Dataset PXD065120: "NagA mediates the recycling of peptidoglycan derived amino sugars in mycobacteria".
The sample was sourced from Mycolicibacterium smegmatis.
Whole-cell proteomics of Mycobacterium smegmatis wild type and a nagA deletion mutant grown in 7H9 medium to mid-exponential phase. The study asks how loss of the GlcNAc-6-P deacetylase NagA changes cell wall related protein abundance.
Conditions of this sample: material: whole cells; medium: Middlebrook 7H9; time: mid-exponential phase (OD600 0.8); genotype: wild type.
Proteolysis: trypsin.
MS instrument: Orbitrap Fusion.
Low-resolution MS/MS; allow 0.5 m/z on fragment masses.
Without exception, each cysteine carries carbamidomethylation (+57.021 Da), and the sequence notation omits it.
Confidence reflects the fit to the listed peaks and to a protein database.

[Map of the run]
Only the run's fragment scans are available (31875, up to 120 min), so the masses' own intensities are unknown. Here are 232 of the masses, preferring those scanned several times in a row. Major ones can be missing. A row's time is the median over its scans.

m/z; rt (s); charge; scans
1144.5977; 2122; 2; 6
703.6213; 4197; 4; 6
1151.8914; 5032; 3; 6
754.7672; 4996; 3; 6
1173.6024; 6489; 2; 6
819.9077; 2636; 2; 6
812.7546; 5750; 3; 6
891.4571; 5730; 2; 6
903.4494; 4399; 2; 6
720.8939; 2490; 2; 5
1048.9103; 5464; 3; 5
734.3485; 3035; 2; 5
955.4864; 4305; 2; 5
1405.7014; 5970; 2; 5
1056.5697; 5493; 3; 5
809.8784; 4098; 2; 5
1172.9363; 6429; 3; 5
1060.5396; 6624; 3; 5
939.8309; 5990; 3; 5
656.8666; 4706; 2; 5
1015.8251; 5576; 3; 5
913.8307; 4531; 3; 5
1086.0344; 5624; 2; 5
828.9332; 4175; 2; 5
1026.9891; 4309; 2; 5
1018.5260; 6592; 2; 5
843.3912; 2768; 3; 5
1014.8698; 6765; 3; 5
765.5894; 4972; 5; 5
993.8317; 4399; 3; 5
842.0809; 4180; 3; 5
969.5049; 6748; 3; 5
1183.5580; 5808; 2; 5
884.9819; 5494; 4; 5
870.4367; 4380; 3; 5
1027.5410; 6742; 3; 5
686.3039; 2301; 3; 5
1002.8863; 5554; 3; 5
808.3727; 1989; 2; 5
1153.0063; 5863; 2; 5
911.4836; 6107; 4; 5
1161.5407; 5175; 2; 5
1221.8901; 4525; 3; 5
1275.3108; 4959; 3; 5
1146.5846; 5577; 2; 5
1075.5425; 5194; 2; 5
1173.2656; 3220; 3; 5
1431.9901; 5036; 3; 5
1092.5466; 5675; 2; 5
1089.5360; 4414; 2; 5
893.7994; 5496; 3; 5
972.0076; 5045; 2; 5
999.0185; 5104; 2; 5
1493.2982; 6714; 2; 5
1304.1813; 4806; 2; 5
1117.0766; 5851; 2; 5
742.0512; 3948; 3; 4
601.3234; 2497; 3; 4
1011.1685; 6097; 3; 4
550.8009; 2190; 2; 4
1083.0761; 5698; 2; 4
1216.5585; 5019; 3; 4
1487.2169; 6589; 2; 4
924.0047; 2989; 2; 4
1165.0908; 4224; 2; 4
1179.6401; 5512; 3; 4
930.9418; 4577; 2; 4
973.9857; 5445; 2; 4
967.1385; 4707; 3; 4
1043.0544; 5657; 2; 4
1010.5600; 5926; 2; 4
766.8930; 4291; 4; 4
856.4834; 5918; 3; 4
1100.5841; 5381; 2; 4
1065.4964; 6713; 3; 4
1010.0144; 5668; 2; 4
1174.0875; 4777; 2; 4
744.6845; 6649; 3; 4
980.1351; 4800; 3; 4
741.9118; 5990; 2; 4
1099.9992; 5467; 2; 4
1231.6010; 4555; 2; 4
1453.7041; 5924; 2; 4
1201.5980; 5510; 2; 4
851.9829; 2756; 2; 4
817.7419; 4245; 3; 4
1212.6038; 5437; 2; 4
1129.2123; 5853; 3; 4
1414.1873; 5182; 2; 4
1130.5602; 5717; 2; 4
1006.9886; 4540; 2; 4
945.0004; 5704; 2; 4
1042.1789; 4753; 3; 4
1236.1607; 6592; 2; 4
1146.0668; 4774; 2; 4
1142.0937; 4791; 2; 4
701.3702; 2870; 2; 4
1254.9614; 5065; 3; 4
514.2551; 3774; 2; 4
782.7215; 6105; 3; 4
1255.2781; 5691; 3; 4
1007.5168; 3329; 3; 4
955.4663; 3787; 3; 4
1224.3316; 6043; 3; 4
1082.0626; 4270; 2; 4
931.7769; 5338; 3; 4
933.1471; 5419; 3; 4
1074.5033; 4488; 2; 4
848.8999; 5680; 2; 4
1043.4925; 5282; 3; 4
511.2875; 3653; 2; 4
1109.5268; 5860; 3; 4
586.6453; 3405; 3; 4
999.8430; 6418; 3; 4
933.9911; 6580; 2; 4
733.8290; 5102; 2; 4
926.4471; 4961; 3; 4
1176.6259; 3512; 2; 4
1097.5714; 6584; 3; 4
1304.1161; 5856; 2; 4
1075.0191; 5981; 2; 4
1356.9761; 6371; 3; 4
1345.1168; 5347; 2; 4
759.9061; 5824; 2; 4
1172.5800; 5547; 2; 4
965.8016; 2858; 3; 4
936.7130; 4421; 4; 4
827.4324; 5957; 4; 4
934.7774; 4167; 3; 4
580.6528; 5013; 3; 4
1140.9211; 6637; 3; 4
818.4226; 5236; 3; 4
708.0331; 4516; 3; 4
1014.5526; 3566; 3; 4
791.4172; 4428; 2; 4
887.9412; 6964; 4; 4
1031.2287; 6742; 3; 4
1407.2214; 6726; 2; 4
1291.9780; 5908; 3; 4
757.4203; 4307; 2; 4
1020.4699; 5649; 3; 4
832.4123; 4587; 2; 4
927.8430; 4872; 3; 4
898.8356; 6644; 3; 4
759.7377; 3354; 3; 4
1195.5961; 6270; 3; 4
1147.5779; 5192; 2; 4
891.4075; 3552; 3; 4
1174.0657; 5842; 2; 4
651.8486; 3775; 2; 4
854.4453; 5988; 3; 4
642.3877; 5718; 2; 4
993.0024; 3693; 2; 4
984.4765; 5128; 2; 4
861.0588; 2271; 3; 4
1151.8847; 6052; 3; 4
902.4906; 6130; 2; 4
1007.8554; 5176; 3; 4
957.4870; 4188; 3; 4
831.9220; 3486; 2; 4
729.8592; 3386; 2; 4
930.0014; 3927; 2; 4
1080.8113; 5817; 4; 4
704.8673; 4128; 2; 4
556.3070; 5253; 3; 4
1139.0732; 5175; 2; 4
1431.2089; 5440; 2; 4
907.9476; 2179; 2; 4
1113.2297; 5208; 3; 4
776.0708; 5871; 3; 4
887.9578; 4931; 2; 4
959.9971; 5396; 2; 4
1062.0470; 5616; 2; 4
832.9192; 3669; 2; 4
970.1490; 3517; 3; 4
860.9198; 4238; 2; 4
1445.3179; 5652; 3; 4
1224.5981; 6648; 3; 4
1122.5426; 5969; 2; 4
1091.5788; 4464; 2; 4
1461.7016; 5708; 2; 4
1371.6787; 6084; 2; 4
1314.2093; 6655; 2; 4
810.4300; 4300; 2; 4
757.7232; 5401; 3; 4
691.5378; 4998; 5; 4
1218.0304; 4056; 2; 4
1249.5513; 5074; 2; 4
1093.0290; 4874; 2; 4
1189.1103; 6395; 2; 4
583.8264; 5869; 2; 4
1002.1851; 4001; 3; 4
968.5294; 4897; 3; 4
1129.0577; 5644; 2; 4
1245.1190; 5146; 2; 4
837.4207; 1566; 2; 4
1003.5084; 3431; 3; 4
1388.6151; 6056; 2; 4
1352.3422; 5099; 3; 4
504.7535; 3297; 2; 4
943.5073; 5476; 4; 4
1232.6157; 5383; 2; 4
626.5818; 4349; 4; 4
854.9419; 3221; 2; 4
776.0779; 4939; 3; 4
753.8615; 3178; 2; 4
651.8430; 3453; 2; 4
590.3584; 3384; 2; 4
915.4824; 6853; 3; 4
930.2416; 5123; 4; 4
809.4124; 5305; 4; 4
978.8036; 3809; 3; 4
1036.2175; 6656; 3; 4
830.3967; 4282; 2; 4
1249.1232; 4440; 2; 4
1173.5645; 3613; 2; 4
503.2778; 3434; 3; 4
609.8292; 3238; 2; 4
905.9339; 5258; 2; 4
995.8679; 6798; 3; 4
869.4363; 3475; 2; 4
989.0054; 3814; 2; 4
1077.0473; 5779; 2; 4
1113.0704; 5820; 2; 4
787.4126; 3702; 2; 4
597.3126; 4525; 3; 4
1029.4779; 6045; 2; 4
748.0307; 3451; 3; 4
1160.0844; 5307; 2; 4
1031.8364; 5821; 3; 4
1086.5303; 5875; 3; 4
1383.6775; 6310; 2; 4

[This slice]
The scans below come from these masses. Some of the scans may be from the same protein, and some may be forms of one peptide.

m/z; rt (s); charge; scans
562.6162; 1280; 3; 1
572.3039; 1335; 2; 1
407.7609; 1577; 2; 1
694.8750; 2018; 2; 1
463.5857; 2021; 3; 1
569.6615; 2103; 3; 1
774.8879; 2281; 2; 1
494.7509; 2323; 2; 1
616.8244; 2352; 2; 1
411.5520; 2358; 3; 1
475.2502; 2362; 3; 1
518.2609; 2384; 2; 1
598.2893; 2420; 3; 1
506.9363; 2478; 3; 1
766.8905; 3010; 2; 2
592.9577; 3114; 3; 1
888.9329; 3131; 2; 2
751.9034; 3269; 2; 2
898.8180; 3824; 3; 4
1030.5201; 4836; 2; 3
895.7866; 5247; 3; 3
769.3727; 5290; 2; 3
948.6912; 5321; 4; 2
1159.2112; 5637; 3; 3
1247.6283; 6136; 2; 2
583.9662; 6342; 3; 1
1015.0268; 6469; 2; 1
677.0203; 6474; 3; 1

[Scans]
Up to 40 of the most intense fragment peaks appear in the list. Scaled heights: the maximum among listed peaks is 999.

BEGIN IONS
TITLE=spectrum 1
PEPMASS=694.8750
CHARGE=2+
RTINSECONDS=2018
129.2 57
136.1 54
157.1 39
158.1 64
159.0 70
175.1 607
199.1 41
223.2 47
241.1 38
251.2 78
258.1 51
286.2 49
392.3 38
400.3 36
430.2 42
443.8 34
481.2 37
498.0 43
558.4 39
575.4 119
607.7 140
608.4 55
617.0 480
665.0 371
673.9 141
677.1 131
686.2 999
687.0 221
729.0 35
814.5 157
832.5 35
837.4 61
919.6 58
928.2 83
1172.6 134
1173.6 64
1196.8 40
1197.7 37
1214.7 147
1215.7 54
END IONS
Marked peaks: y1 175.1 | y4 575.4 | y11(2+) 617.0 | b4 430.2 | b8 814.5 | b11 1214.7 | y1-H2O 157.1 | y1-NH3 158.1 | y4-NH3 558.4 | b11-H2O 1196.8 | a1 129.2 | b11(2+) or y11-H2O(2+) 607.7 | p-H2O(2+) 686.2
Proposed peptides:
#1 RSGEAVVDMLRR (prob. 0.90)
Source protein: Dihydroxy-acid dehydratase (ilvD, I7FCR6)

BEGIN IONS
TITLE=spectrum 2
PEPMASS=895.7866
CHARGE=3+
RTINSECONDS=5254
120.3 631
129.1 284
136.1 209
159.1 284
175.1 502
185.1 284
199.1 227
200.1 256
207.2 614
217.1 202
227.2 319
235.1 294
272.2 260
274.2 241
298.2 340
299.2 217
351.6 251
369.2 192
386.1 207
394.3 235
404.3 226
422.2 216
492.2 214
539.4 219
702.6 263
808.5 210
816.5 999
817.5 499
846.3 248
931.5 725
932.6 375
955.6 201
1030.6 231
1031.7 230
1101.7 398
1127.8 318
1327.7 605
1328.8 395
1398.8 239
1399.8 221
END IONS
Marked peaks: y1 175.1 | y2 274.2 | y4 492.2 | y6 702.6 | y8 816.5 | y9 931.5 | y10 1030.6 | y11 1101.7 | y13 1327.7 | y14 1398.8 | b2 235.1 | y3-NH3 404.3 | b2-H2O 217.1 | a2 207.2 | a5 422.2 | immonium F 120.3 | y8 13C 817.5 | y9 13C 932.6 | y13 13C 1328.8 | y14 13C 1399.8
Proposed peptides:
#1 FSGGTTGLCVGHIAPEAVDGGPIAFVR (prob. 0.90)
Source protein: Dihydroxy-acid dehydratase (ilvD, I7FCR6)

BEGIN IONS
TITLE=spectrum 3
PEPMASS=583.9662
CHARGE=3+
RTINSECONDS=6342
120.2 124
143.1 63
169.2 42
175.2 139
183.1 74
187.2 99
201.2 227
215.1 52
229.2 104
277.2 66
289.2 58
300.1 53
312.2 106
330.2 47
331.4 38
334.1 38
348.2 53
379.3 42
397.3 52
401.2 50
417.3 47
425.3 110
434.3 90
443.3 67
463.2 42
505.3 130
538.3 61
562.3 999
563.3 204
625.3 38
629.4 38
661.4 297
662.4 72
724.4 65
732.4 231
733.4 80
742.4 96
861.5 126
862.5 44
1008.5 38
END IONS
Marked peaks: y1 175.2 | y3 434.3 | y4 505.3 | y5 562.3 | y6 661.4 | y7 732.4 | y8 861.5 | y9 1008.5 | b2 229.2 | b3 330.2 | b4 443.3 | b7 742.4 | y3-NH3 417.3 | b3-H2O 312.2 | b4-H2O 425.3 | b5-H2O 538.3 | b7-H2O 724.4 | a2 201.2 | immonium F 120.2 | y5 13C 563.3 | y6 13C 662.4 | y7 13C 733.4 | y8 13C 862.5
Proposed peptides:
#1 EVTIIDAFEAVGACVR (prob. 0.99)
Source protein: Dihydroxy-acid dehydratase (ilvD, I7FCR6)

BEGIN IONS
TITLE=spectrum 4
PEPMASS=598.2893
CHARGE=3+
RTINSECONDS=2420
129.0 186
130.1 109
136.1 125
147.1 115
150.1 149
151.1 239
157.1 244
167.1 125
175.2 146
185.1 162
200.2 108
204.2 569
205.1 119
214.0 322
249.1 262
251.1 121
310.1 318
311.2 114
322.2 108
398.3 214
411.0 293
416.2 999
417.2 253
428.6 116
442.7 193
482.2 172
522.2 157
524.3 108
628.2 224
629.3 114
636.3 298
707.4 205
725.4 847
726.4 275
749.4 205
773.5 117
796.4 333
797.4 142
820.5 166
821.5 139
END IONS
Marked peaks: y1 147.1 | y2 204.2 | y4 416.2 | y6 628.2 | y7 725.4 | y8 796.4 | b2 249.1 | b8(2+) 442.7 | y4-H2O 398.3 | y4 13C 417.2 | y6 13C 629.3 | y7 13C 726.4 | y8 13C 797.4
Proposed peptides:
#1 TM[+15.9949]AENLAHIAPPDPDGK (prob. 0.99)
Source protein: Dihydroxy-acid dehydratase (ilvD, I7FCR6)

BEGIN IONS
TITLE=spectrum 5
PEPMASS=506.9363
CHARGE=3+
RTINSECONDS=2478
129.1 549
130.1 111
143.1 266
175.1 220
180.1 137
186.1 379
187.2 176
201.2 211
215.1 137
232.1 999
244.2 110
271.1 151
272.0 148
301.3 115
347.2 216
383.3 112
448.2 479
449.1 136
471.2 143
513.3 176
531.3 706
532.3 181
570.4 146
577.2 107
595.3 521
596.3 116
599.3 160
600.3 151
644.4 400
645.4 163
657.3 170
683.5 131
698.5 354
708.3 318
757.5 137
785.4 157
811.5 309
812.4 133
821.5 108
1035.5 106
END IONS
Marked peaks: y1 175.1 | y2 232.1 | y3 347.2 | y4 448.2 | y5 595.3 | y6 708.3 | y7 821.5 | y9 1035.5 | b2 129.1 | b3 186.1 | b7 599.3 | b8 698.5 | b9 811.5 | b13(2+) 644.4 | y2-NH3 215.1 | y5-H2O 577.2 | y4 13C 449.1 | y5 13C 596.3 | b9 13C 812.4
Proposed peptides:
#1 GAGLGKDVLLM[+15.9949]TDGR (prob. 0.99)
Source protein: Dihydroxy-acid dehydratase (ilvD, I7FCR6)

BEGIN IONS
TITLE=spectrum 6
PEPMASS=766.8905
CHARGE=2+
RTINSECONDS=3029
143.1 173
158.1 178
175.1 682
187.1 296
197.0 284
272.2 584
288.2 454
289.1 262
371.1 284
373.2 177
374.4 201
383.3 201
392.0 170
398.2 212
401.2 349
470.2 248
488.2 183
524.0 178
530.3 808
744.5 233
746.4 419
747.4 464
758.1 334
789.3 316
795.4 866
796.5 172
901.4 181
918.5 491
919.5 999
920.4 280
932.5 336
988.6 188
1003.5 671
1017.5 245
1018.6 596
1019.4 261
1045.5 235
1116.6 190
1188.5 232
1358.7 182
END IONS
Marked peaks: y1 175.1 | y4 530.3 | y6 744.5 | y6(2+) 373.2 | y8 988.6 | b7 789.3 | b9 1003.5 | b10 1116.6 | b12 1358.7 | y1-NH3 158.1 | b4-H2O 371.1 | a2 143.1 | p-H2O(2+) 758.1
Proposed peptides:
#1 GLMSREDVDIIER (prob. 0.90)
Source protein: Dihydroxy-acid dehydratase (ilvD, I7FCR6)

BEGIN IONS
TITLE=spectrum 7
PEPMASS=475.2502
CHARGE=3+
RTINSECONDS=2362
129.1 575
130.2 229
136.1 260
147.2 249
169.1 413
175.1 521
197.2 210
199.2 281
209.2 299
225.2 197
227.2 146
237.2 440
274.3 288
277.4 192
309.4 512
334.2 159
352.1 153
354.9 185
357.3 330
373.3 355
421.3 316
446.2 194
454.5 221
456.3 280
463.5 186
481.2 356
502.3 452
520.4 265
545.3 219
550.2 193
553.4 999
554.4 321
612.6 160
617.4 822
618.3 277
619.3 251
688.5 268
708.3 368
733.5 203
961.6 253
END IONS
Marked peaks: y1 175.1 | y3 421.3 | y4 520.4 | y5 617.4 | y5(2+) 309.4 | b2 237.2 | b3 352.1 | b4 481.2 | b7 708.3 | b7(2+) 354.9 | b3-H2O 334.2 | a2 209.2 | b10(2+) or y4-H2O 502.3 | y5 13C 618.3
Proposed peptides:
#1 HVDEIGGVPVVM[+15.9949]R (prob. 0.99)
Source protein: Dihydroxy-acid dehydratase (ilvD, I7FCR6)

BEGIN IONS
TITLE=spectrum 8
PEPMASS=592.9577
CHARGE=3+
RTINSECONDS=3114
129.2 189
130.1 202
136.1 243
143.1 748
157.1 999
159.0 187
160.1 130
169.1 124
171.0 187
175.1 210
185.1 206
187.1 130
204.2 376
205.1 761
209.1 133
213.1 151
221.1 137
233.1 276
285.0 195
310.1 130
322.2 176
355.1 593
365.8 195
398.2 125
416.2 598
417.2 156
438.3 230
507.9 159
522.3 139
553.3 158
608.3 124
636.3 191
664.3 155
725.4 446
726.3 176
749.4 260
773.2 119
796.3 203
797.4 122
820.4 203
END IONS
Relative to scan 4, this peptide measures about 15.99 Da lighter. Shared peaks include scan 4's y2, y4, y7 and y8. Shifted by that mass: scan 4's b2 to 233.1.
Marked peaks: y2 204.2 | y4 416.2 | y7 725.4 | y8 796.3 | y15(2+) 773.2 | b2 233.1 | y1-H2O 129.2 | y1-NH3 130.1 | y2-NH3 187.1 | y4-H2O 398.2 | a2 205.1 | y4 13C 417.2 | y7 13C 726.3 | y8 13C 797.4
Proposed peptides:
#1 TMAENLAHIAPPDPDGK (prob. 0.90)
Source protein: Dihydroxy-acid dehydratase (ilvD, I7FCR6)

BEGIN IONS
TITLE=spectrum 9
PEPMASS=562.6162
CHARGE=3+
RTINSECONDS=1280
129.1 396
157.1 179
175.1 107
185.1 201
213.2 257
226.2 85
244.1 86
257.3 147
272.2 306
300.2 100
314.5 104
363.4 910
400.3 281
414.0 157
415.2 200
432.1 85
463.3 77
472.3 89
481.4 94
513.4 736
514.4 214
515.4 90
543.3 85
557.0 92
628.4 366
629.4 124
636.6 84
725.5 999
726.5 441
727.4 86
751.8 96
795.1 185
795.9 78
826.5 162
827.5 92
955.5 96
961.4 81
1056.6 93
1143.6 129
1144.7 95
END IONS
Marked peaks: y1 175.1 | y3 400.3 | y4 513.4 | y4(2+) 257.3 | y5 628.4 | y6 725.5 | y6(2+) 363.4 | y7 826.5 | y7(2+) 414.0 | y8 955.5 | y9 1056.6 | y10 1143.6 | y11(2+) 636.6 | y12(3+) 463.3 | y13(2+) 751.8 | y14(2+) 795.1 | b2 185.1 | b3 300.2 | b4 415.2 | b5 543.3 | b9 961.4 | b9(2+) 481.4 | a2 157.1 | y2 or a3 272.2 | b9-H2O(2+) or b13(3+) 472.3 | p-H2O(3+) 557.0 | y4 13C 514.4 | y5 13C 629.4 | y6 13C 726.5 | y7 13C 827.5 | y10 13C 1144.7
Proposed peptides:
#1 PSDDKSTETPDIKPR (prob. 0.99)
Source protein: Dihydroxy-acid dehydratase (ilvD, I7FCR6)

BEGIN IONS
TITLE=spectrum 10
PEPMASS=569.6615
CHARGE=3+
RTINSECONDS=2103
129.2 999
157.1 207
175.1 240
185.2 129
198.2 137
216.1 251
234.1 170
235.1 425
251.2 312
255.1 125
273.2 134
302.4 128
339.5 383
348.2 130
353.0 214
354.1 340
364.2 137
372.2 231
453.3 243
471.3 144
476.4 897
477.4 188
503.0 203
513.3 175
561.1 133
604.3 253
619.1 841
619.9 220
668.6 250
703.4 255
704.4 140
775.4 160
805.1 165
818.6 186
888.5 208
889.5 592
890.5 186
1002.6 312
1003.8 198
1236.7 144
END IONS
Marked peaks: y1 175.1 | y4 476.4 | y5 604.3 | y6 703.4 | y9 1002.6 | y11 1236.7 | y11(2+) 619.1 | y12(2+) 668.6 | b2 157.1 | b4 372.2 | b5 471.3 | b10(2+) 503.0 | b4-H2O 354.1 | b5-H2O 453.3 | a2 129.2 | a3 216.1 | y7 or b8 818.6 | y8 or b9 889.5 | y4 13C 477.4 | y6 13C 704.4 | y9 13C 1003.8
Proposed peptides:
#1 VGSKVPHLADVKPFGR (prob. 0.99)
Source protein: Dihydroxy-acid dehydratase (ilvD, I7FCR6)

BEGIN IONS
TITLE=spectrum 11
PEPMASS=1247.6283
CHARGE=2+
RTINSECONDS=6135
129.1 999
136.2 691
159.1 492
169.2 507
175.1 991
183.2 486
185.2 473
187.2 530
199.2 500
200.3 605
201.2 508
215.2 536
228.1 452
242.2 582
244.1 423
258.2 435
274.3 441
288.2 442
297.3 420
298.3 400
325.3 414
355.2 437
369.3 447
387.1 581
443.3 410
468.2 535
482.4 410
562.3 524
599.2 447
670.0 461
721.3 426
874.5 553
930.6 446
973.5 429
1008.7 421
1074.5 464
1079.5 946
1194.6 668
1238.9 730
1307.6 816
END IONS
Compared with scan 3, the neutral mass is about 744.37 Da heavier. Shared peaks include that scan's y1 and y5. Shifted by that mass: scan 3's b2 to 973.5 (b9 here), b3 to 1074.5 (b10 here).
Marked peaks: y1 175.1 | y2 274.3 | y5 562.3 | y10 1079.5 | y11 1194.6 | y12 1307.6 | b2 215.2 | b4 387.1 | b8 874.5 | b9 973.5 | b10 1074.5 | b6-H2O 599.2 | a2 187.2 | p-H2O(2+) 1238.9
Proposed peptides:
#1 LTDGTEKEVTIIDAFEAVGACVR (prob. 0.99)
Source protein: Dihydroxy-acid dehydratase (ilvD, I7FCR6)

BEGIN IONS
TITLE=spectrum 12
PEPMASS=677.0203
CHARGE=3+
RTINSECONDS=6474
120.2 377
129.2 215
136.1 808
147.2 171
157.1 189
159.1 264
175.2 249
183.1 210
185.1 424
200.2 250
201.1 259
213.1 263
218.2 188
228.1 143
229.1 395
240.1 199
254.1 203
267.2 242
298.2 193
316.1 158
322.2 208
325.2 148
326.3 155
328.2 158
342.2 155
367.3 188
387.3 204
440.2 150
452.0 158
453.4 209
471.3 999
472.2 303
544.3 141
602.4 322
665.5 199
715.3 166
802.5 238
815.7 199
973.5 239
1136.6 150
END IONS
Marked peaks: y1 147.2 | y2 218.2 | y3(2+) 159.1 | y5 471.3 | y6 602.4 | y7 715.3 | y8 802.5 | y10 973.5 | y11 1136.6 | b2 229.1 | b3 342.2 | y1-H2O 129.2 | y2-H2O 200.2 | y5-H2O 453.4 | a2 or y2-NH3 201.1 | immonium F 120.2 | immonium Y 136.1 | y5 13C 472.2
Proposed peptides:
#1 LDLASVFFYNGSIMPGVAK (prob. 0.99)
Source protein: Dihydroxy-acid dehydratase (ilvD, I7FCR6)

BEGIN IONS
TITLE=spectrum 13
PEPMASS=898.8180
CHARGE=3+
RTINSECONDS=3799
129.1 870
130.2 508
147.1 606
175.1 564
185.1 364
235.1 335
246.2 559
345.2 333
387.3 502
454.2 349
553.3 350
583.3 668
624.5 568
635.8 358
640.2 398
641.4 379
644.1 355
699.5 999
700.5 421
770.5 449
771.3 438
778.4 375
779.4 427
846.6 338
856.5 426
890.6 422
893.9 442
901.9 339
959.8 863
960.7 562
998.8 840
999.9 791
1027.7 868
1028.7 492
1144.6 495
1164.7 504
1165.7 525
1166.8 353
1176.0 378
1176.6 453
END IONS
Marked peaks: y1 147.1 | y2 246.2 | y3 345.2 | y7 699.5 | y8 770.5 | y12 1164.7 | b7 778.4 | b20(2+) 998.8 | b24(2+) 1176.0 | y1-H2O 129.1 | b2-H2O 185.1 | a2 175.1 | y11 or y21(2+) 1027.7 | y7 13C 700.5
Proposed peptides:
#1 AMNNPIHPTGGITILHGSLAPEGAVVK (prob. 0.90)
Source protein: Dihydroxy-acid dehydratase (ilvD, I7FCR6)

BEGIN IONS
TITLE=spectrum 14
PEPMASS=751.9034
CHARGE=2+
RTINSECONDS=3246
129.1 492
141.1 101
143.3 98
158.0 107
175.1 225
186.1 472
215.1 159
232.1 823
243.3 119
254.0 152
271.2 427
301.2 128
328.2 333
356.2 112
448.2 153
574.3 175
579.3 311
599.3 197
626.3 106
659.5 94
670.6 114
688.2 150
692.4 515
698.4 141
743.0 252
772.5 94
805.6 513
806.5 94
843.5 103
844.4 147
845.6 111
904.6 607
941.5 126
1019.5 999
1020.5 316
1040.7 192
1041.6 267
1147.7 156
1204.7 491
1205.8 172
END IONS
Against scan 5, the neutral mass is about 15.99 Da lighter. Recurring here: scan 5's b2, b3, b7, b8, y1, y2 and y4. Shifted by that mass: that scan's y5 to 579.3, y6 to 692.4, y7 to 805.6, y9 to 1019.5.
Marked peaks: y1 175.1 | y2 232.1 | y4 448.2 | y5 579.3 | y6 692.4 | y7 805.6 | y8 904.6 | y9 1019.5 | y10 1147.7 | y10(2+) 574.3 | y11 1204.7 | y12(2+) 659.5 | y13(2+) 688.2 | b2 129.1 | b3 186.1 | b5 356.2 | b7 599.3 | b8 698.4 | y2-NH3 215.1 | a4 271.2 | a5 328.2 | a3 or y1-NH3 158.0 | p-H2O(2+) 743.0 | y7 13C 806.5 | y9 13C 1020.5 | y11 13C 1205.8
Proposed peptides:
#1 GAGLGKDVLLMTDGR (prob. 0.99)
Source protein: Dihydroxy-acid dehydratase (ilvD, I7FCR6)

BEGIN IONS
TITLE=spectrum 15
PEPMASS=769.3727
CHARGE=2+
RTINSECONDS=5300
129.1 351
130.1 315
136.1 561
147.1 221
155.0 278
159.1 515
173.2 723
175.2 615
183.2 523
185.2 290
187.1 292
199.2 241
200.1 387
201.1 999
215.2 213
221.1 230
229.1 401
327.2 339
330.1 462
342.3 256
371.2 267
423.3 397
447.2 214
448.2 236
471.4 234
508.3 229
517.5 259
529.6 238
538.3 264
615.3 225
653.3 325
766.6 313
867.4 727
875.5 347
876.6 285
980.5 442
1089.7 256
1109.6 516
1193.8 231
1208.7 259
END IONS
Marked peaks: y1 175.2 | y3 423.3 | y4 538.3 | y5 653.3 | y7 867.4 | y8 980.5 | y9 1109.6 | y10 1208.7 | b2 201.1 | b3 330.1 | b2-H2O 183.2 | a2 173.2
Proposed peptides:
#1 EAEVELTLDDFTR (prob. 0.99)
Source protein: Dihydroxy-acid dehydratase (ilvD, I7FCR6)

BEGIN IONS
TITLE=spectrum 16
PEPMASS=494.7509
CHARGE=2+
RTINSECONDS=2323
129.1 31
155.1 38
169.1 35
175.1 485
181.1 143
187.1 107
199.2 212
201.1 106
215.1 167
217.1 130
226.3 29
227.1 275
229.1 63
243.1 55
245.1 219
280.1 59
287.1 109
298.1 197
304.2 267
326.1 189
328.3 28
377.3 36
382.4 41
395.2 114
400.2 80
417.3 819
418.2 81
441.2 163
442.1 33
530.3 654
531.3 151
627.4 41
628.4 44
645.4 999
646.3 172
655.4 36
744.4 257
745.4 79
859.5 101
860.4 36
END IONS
Relative to scan 6, this peptide measures about 544.28 Da lighter. Recurring here: that scan's y1, y4 and y6. Shifted by that mass: scan 6's b7 to 245.1 (b2 here).
Marked peaks: y1 175.1 | y2 304.2 | y3 417.3 | y4 530.3 | y5 645.4 | y6 744.4 | y7 859.5 | b2 245.1 | y2-NH3 287.1 | y3-NH3 400.2 | y5-H2O 627.4 | y5-NH3 628.4 | b2-H2O 227.1 | b3-H2O 326.1 | b4-H2O 441.2 | a2 217.1 | y3 13C 418.2 | b4-H2O 13C 442.1 | y4 13C 531.3 | y5 13C 646.3 | y6 13C 745.4 | y7 13C 860.4
Proposed peptides:
#1 EDVDIIER (prob. 0.99)
Source protein: Dihydroxy-acid dehydratase (ilvD, I7FCR6)

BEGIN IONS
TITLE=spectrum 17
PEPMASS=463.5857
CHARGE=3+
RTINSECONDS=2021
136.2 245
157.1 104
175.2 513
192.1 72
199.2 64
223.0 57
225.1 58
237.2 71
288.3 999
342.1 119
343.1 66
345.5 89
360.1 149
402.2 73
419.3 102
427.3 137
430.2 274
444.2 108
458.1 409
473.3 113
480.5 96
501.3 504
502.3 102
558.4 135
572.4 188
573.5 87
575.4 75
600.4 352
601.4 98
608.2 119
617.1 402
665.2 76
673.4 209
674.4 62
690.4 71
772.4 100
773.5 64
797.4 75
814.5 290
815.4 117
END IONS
Same neutral mass as scan 1, at another charge and at about the same time. Recurring here: scan 1's b4, b8, y1, y4 and y11(2+).
Marked peaks: y1 175.2 | y4 575.4 | y4(2+) 288.3 | y5 690.4 | y8(2+) 480.5 | y11(2+) 617.1 | b4 430.2 | b5 501.3 | b6 600.4 | b8 814.5 | y1-H2O 157.1 | y3-NH3 427.3 | y4-NH3 558.4 | y5-NH3 673.4 | y6-NH3 772.4 | b8-NH3 797.4 | a4 402.2 | b9(2+) or a5 473.3 | b11(2+) or y11-H2O(2+) 608.2 | b5 13C 502.3 | b6 13C 601.4 | y5-NH3 13C 674.4 | y6-NH3 13C 773.5 | b8 13C 815.4
Proposed peptides:
#1 RSGEAVVDMLRR (prob. 0.99)
Source protein: Dihydroxy-acid dehydratase (ilvD, I7FCR6)

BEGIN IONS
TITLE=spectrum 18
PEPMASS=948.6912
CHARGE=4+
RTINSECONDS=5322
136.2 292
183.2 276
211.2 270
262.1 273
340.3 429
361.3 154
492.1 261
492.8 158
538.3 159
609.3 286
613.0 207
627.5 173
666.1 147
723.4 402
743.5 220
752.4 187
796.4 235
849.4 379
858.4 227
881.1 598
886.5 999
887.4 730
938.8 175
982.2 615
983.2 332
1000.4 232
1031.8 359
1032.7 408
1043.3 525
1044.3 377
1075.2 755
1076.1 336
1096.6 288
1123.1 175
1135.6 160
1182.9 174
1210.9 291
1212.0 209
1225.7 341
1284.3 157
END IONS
Marked peaks: y2 262.1 | y3 361.3 | y13(2+) 752.4 | y16(2+) 881.1 | y17(2+) 938.8 | y18(2+) 982.2 | y19(2+) 1031.8 | y20(2+) 1075.2 | y24(2+) 1284.3 | b5 538.3 | b6 609.3 | b8 723.4 | b9 886.5 | b10(2+) 492.1 | b11 1096.6 | b12 1225.7 | a9 858.4 | y23(2+) or b24(2+) 1210.9 | immonium Y 136.2 | b9 13C 887.4
Proposed peptides:
#1 DGVHEAGGYPLEFGTISVSDGISMGHEGM[+15.9949]HFSLVSR (prob. 0.60)
#2 DGVHEAGGYPLEFGTISVSDGISM[+15.9949]GHEGMHFSLVSR (prob. 0.25)
Too few site-determining ions to place the modification firmly.
Source protein: Dihydroxy-acid dehydratase (ilvD, I7FCR6)

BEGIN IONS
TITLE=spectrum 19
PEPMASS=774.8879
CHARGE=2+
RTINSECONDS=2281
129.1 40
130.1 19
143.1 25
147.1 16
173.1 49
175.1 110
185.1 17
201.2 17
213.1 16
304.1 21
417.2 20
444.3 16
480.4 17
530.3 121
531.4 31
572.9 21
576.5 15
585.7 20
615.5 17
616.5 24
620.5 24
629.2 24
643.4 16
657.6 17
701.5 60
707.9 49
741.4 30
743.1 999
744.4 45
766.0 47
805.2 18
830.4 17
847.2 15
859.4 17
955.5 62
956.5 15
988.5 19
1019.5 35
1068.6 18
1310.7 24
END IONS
Relative to scan 6, the neutral mass is about 15.99 Da heavier. Shared peaks include scan 6's y1, y4 and y6. Moved by the same mass: that scan's b9 to 1019.5.
Marked peaks: y1 175.1 | y2 304.1 | y3 417.2 | y4 530.3 | y6 744.4 | y9(2+) 572.9 | y10(2+) 616.5 | b9 1019.5 | a2 143.1 | p-H2O(2+) 766.0 | y4 13C 531.4
Proposed peptides:
#1 GLM[+15.9949]SREDVDIIER (prob. 0.99)
Source protein: Dihydroxy-acid dehydratase (ilvD, I7FCR6)

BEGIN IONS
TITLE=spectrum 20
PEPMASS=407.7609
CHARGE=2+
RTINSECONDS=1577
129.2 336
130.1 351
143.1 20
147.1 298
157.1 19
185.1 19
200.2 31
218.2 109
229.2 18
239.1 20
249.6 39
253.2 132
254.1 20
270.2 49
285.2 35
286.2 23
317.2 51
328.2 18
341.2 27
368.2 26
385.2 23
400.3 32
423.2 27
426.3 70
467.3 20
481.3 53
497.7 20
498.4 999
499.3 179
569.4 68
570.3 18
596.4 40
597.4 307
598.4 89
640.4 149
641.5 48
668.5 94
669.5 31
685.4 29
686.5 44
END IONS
Marked peaks: y1 147.1 | y2 218.2 | y3 317.2 | b2 270.2 | b4 498.4 | b5 597.4 | b6 668.5 | y1-H2O 129.2 | y1-NH3 130.1 | y2-H2O 200.2 | b2-NH3 253.2 | b4-NH3 481.3 | a5 569.4 | a6 640.4 | b4 13C 499.3 | b5 13C 598.4 | b6 13C 669.5
Proposed peptides:
#1 IRLDVAK (prob. 0.99)
Source protein: Dihydroxy-acid dehydratase (ilvD, I7FCR6)

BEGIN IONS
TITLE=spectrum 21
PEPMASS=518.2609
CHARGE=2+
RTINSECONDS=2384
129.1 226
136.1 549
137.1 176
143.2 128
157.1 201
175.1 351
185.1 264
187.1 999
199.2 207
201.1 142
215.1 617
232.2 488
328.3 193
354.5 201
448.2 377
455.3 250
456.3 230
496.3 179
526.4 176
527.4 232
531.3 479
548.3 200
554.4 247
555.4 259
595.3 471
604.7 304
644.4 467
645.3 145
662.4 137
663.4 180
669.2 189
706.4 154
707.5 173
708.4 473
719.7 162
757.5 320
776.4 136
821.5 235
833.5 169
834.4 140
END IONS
Relative to scan 5, the neutral mass is about 483.28 Da lighter. Recurring here: scan 5's y1, y2, y4, y5, y6 and y7. Moved by the same mass: that scan's b8 to 215.1 (b2 here), b9 to 328.3 (b3 here).
Marked peaks: y1 175.1 | y2 232.2 | y4 448.2 | y5 595.3 | y6 708.4 | y7 821.5 | b2 215.1 | b3 328.3 | y1-H2O 157.1 | a2 187.1 | a7 776.4 | a8 833.5
Proposed peptides:
#1 DVLLM[+15.9949]TDGR (prob. 0.99)
Source protein: Dihydroxy-acid dehydratase (ilvD, I7FCR6)

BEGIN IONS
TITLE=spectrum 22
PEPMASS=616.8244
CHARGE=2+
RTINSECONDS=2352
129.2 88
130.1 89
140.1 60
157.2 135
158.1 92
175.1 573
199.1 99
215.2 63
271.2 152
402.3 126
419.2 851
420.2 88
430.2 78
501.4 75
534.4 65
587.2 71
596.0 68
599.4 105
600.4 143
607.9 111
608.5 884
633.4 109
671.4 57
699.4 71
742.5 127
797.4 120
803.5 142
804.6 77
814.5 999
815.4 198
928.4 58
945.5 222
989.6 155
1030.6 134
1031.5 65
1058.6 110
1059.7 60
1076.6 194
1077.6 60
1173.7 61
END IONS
Against scan 17, the neutral mass is about 156.10 Da lighter. The peaks in common include that scan's b4, b5, b6, b8 and y1. Shifted by that mass: scan 17's y4 to 419.2 (y3 here), y5 to 534.4 (y4 here).
Marked peaks: y1 175.1 | y3 419.2 | y4 534.4 | y5 633.4 | y7 803.5 | y9 989.6 | y10 1076.6 | b4 430.2 | b5 501.4 | b6 600.4 | b7 699.4 | b8 814.5 | b9 945.5 | b10 1058.6 | y1-H2O 157.2 | y2-NH3 271.2 | b8-NH3 797.4 | b9-NH3 928.4 | a1 129.2 | a7 671.4 | a10 1030.6 | p-H2O(2+) 607.9 | y3 13C 420.2 | y7 13C 804.6 | b8 13C 815.4 | b10 13C 1059.7 | y10 13C 1077.6
Proposed peptides:
#1 RSGEAVVDMLR (prob. 0.99)
Source protein: Dihydroxy-acid dehydratase (ilvD, I7FCR6)

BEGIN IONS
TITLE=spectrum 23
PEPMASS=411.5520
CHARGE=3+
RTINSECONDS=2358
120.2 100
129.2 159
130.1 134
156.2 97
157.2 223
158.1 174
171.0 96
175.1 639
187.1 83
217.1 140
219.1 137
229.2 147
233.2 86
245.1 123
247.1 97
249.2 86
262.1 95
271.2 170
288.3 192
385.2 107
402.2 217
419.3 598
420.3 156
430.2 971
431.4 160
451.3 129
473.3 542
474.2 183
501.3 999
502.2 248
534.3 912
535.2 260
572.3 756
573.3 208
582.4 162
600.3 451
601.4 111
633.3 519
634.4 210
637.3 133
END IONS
The same neutral mass as scan 22, at another charge and at about the same time. Shared peaks include that scan's b4, b5, b6, y1, y3, y4 and y5.
Marked peaks: y1 175.1 | y2 288.3 | y3 419.3 | y4 534.3 | y5 633.3 | b4 430.2 | b5 501.3 | b6 600.3 | b9(2+) 473.3 | y1-H2O 157.2 | y2-NH3 271.2 | a1 129.2 | y3 13C 420.3 | b4 13C 431.4 | b5 13C 502.2 | y4 13C 535.2 | b6 13C 601.4 | y5 13C 634.4
Proposed peptides:
#1 RSGEAVVDMLR (prob. 0.99)
Source protein: Dihydroxy-acid dehydratase (ilvD, I7FCR6)

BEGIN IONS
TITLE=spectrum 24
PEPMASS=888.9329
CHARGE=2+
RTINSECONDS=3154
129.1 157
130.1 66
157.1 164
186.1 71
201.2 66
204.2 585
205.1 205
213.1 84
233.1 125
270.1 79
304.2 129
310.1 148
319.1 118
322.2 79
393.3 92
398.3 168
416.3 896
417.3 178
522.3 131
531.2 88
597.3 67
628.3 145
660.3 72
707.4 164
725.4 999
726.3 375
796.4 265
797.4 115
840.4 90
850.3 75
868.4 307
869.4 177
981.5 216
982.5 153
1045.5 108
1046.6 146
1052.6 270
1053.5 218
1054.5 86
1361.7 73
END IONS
The same neutral mass as scan 8, at another charge. Recurring here: that scan's b2, y2, y4, y7 and y8.
Marked peaks: y2 204.2 | y3 319.1 | y4 416.3 | y5 531.2 | y6 628.3 | y7 725.4 | y8 796.4 | y10 1046.6 | b2 233.1 | b3 304.2 | b6 660.3 | b8 868.4 | b9 981.5 | b10 1052.6 | b13 1361.7 | y1-H2O 129.1 | y2-H2O 186.1 | y4-H2O 398.3 | y7-H2O 707.4 | b8-H2O 850.3 | a8 840.4 | y4 13C 417.3 | y7 13C 726.3 | y8 13C 797.4 | b8 13C 869.4 | b9 13C 982.5 | b10 13C 1053.5
Proposed peptides:
#1 TMAENLAHIAPPDPDGK (prob. 0.99)
Source protein: Dihydroxy-acid dehydratase (ilvD, I7FCR6)

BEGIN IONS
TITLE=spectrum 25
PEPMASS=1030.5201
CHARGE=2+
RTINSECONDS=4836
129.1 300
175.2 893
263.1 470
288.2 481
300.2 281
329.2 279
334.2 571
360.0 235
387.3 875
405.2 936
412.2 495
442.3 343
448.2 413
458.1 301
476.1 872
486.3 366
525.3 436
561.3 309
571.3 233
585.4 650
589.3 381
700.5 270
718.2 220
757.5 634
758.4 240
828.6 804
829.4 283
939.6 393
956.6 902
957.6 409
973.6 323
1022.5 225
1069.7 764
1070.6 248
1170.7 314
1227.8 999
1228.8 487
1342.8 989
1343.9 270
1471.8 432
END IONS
Marked peaks: y1 175.2 | y2 288.2 | y3 387.3 | y4 486.3 | y5 585.4 | y6 700.5 | y7 757.5 | y8 828.6 | y9 956.6 | y10 1069.7 | y11 1170.7 | y12 1227.8 | y13 1342.8 | y14 1471.8 | b4 405.2 | b5 476.1 | b6 589.3 | b7 718.2 | b5-H2O 458.1 | b6-H2O 571.3 | a5 448.2 | a6 561.3 | p-NH3(2+) 1022.5 | y7 13C 758.4 | y8 13C 829.4 | y9 13C 957.6 | y10 13C 1070.6 | y12 13C 1228.8 | y13 13C 1343.9
Proposed peptides:
#1 AAM[+15.9949]DALEDGTIQAGDVVVIR (prob. 0.99)
Source protein: Dihydroxy-acid dehydratase (ilvD, I7FCR6)

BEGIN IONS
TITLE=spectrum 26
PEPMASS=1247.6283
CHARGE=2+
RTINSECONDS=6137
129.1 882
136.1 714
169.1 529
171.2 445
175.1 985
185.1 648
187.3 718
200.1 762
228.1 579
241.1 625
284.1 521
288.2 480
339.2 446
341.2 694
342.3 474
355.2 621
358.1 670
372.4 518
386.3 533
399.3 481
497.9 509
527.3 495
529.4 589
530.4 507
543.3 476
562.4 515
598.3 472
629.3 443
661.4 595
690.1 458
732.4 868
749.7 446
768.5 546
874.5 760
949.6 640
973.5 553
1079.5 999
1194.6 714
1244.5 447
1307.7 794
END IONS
The same precursor as scan 11 and at about the same time. Recurring here: scan 11's b8, b9, y1, y5, y10, y11 and y12.
Marked peaks: y1 175.1 | y5 562.4 | y6 661.4 | y7 732.4 | y10 1079.5 | y11 1194.6 | y12 1307.7 | b8 874.5 | b9 973.5 | a2 187.3
Proposed peptides:
#1 LTDGTEKEVTIIDAFEAVGACVR (prob. 0.90)
Source protein: Dihydroxy-acid dehydratase (ilvD, I7FCR6)

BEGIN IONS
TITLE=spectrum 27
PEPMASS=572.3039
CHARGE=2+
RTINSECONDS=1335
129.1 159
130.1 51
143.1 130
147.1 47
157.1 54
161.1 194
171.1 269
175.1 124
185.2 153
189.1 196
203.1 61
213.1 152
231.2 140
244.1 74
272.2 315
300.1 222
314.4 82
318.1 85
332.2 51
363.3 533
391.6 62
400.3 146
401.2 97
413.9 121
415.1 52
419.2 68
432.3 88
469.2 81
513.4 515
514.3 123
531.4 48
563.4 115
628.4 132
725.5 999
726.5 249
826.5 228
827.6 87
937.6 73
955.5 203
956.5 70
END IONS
Compared with scan 9, the neutral mass is about 542.23 Da lighter. Shared peaks include scan 9's y3, y4, y5, y6, y6(2+), y7, y7(2+) and y8. Shifted by that mass: that scan's b9 to 419.2 (b4 here).
Marked peaks: y1 175.1 | y2 272.2 | y3 400.3 | y4 513.4 | y5 628.4 | y6 725.5 | y6(2+) 363.3 | y7 826.5 | y7(2+) 413.9 | y8 955.5 | b2 189.1 | b3 318.1 | b4 419.2 | y1-H2O 157.1 | y8-H2O 937.6 | b2-H2O 171.1 | b3-H2O 300.1 | a2 161.1 | p-H2O(2+) 563.4 | y4 13C 514.3 | y6 13C 726.5 | y7 13C 827.6 | y8 13C 956.5
Proposed peptides:
#1 STETPDIKPR (prob. 0.99)
Source protein: Dihydroxy-acid dehydratase (ilvD, I7FCR6)

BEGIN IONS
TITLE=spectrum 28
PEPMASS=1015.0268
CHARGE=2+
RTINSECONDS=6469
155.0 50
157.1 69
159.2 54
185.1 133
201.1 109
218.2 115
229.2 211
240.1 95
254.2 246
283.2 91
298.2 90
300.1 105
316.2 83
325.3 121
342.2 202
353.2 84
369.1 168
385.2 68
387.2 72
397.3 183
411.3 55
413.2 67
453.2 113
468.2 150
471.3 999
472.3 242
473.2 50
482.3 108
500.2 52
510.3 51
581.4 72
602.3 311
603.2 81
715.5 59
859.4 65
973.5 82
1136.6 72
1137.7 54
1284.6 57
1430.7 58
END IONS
The same neutral mass as scan 12, in a different charge state and at about the same time. The peaks in common include that scan's b2, b3, y2, y5, y6, y7, y10 and y11.
Marked peaks: y2 218.2 | y5 471.3 | y6 602.3 | y7 715.5 | y9 859.4 | y10 973.5 | y11 1136.6 | y13 1430.7 | b2 229.2 | b3 342.2 | b4 413.2 | b5 500.2 | y3-NH3 300.1 | y5-H2O 453.2 | b5-H2O 482.3 | b6-H2O 581.4 | a4 385.2 | a2 or y2-NH3 201.1 | y6 13C 603.2 | y11 13C 1137.7
Proposed peptides:
#1 LDLASVFFYNGSIMPGVAK (prob. 0.99)
Source protein: Dihydroxy-acid dehydratase (ilvD, I7FCR6)

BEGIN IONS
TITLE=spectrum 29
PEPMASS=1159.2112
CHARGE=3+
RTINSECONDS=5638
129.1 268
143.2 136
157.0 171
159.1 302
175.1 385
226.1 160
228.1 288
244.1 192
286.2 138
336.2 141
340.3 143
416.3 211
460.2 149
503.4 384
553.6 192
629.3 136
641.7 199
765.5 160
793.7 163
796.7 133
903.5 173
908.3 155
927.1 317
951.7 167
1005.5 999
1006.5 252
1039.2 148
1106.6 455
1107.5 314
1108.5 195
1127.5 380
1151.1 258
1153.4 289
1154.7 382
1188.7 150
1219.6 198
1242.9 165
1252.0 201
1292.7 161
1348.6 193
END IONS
Marked peaks: y1 175.1 | y4 503.4 | y7 908.3 | y8 1005.5 | y9 1106.6 | y10 1219.6 | y11 1348.6 | y22(2+) 1252.0 | b3 228.1 | b9 903.5 | y2-NH3 286.2 | y22-H2O(2+) 1242.9 | a2 143.2 | y3 or b5 416.3 | p-H2O(3+) 1153.4 | immonium W 159.1 | y8 13C 1006.5 | y9 13C 1107.5
Proposed peptides:
#1 AVGMGDADWAKPQIGVGSSWNEITPCNMSLQR (prob. 0.90)
Source protein: Dihydroxy-acid dehydratase (ilvD, I7FCR6)

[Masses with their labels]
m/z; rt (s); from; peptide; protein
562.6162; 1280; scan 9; PSDDKSTETPDIKPR; ilvD
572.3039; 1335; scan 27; STETPDIKPR; ilvD
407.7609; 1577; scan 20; IRLDVAK; ilvD
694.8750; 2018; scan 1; RSGEAVVDMLRR; ilvD
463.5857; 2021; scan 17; RSGEAVVDMLRR; ilvD
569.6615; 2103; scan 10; VGSKVPHLADVKPFGR; ilvD
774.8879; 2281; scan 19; GLM[+15.9949]SREDVDIIER; ilvD
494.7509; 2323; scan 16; EDVDIIER; ilvD
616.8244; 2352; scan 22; RSGEAVVDMLR; ilvD
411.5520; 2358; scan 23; RSGEAVVDMLR; ilvD
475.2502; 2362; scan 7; HVDEIGGVPVVM[+15.9949]R; ilvD
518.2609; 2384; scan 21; DVLLM[+15.9949]TDGR; ilvD
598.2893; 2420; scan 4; TM[+15.9949]AENLAHIAPPDPDGK; ilvD
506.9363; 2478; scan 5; GAGLGKDVLLM[+15.9949]TDGR; ilvD
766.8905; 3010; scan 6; GLMSREDVDIIER; ilvD
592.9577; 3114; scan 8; TMAENLAHIAPPDPDGK; ilvD
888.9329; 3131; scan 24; TMAENLAHIAPPDPDGK; ilvD
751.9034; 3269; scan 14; GAGLGKDVLLMTDGR; ilvD
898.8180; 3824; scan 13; AMNNPIHPTGGITILHGSLAPEGAVVK; ilvD
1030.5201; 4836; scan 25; AAM[+15.9949]DALEDGTIQAGDVVVIR; ilvD
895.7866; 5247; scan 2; FSGGTTGLCVGHIAPEAVDGGPIAFVR; ilvD
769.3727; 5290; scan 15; EAEVELTLDDFTR; ilvD
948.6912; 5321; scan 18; DGVHEAGGYPLEFGTISVSDGISMGHEGM[+15.9949]HFSLVSR (site uncertain); ilvD
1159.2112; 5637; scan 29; AVGMGDADWAKPQIGVGSSWNEITPCNMSLQR; ilvD
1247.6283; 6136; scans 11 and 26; LTDGTEKEVTIIDAFEAVGACVR; ilvD
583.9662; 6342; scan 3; EVTIIDAFEAVGACVR; ilvD
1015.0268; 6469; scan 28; LDLASVFFYNGSIMPGVAK; ilvD
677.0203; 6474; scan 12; LDLASVFFYNGSIMPGVAK; ilvD

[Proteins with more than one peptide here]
- Scans 1, 2, 3, 4, 5, 6, 7, 8, 9, 10, 11, 12, 13, 14, 15, 16, 17, 18, 19, 20, 21, 22, 23, 24, 25, 26, 27, 28 and 29: 21 peptides of Dihydroxy-acid dehydratase (ilvD, I7FCR6). These scans cover residues 2-16, 35-66, 73-108, 147-201, 249-260, 299-327, 332-344, 363-379, 383-409, 430-449, 471-512 and 517-523 of its 571 residues.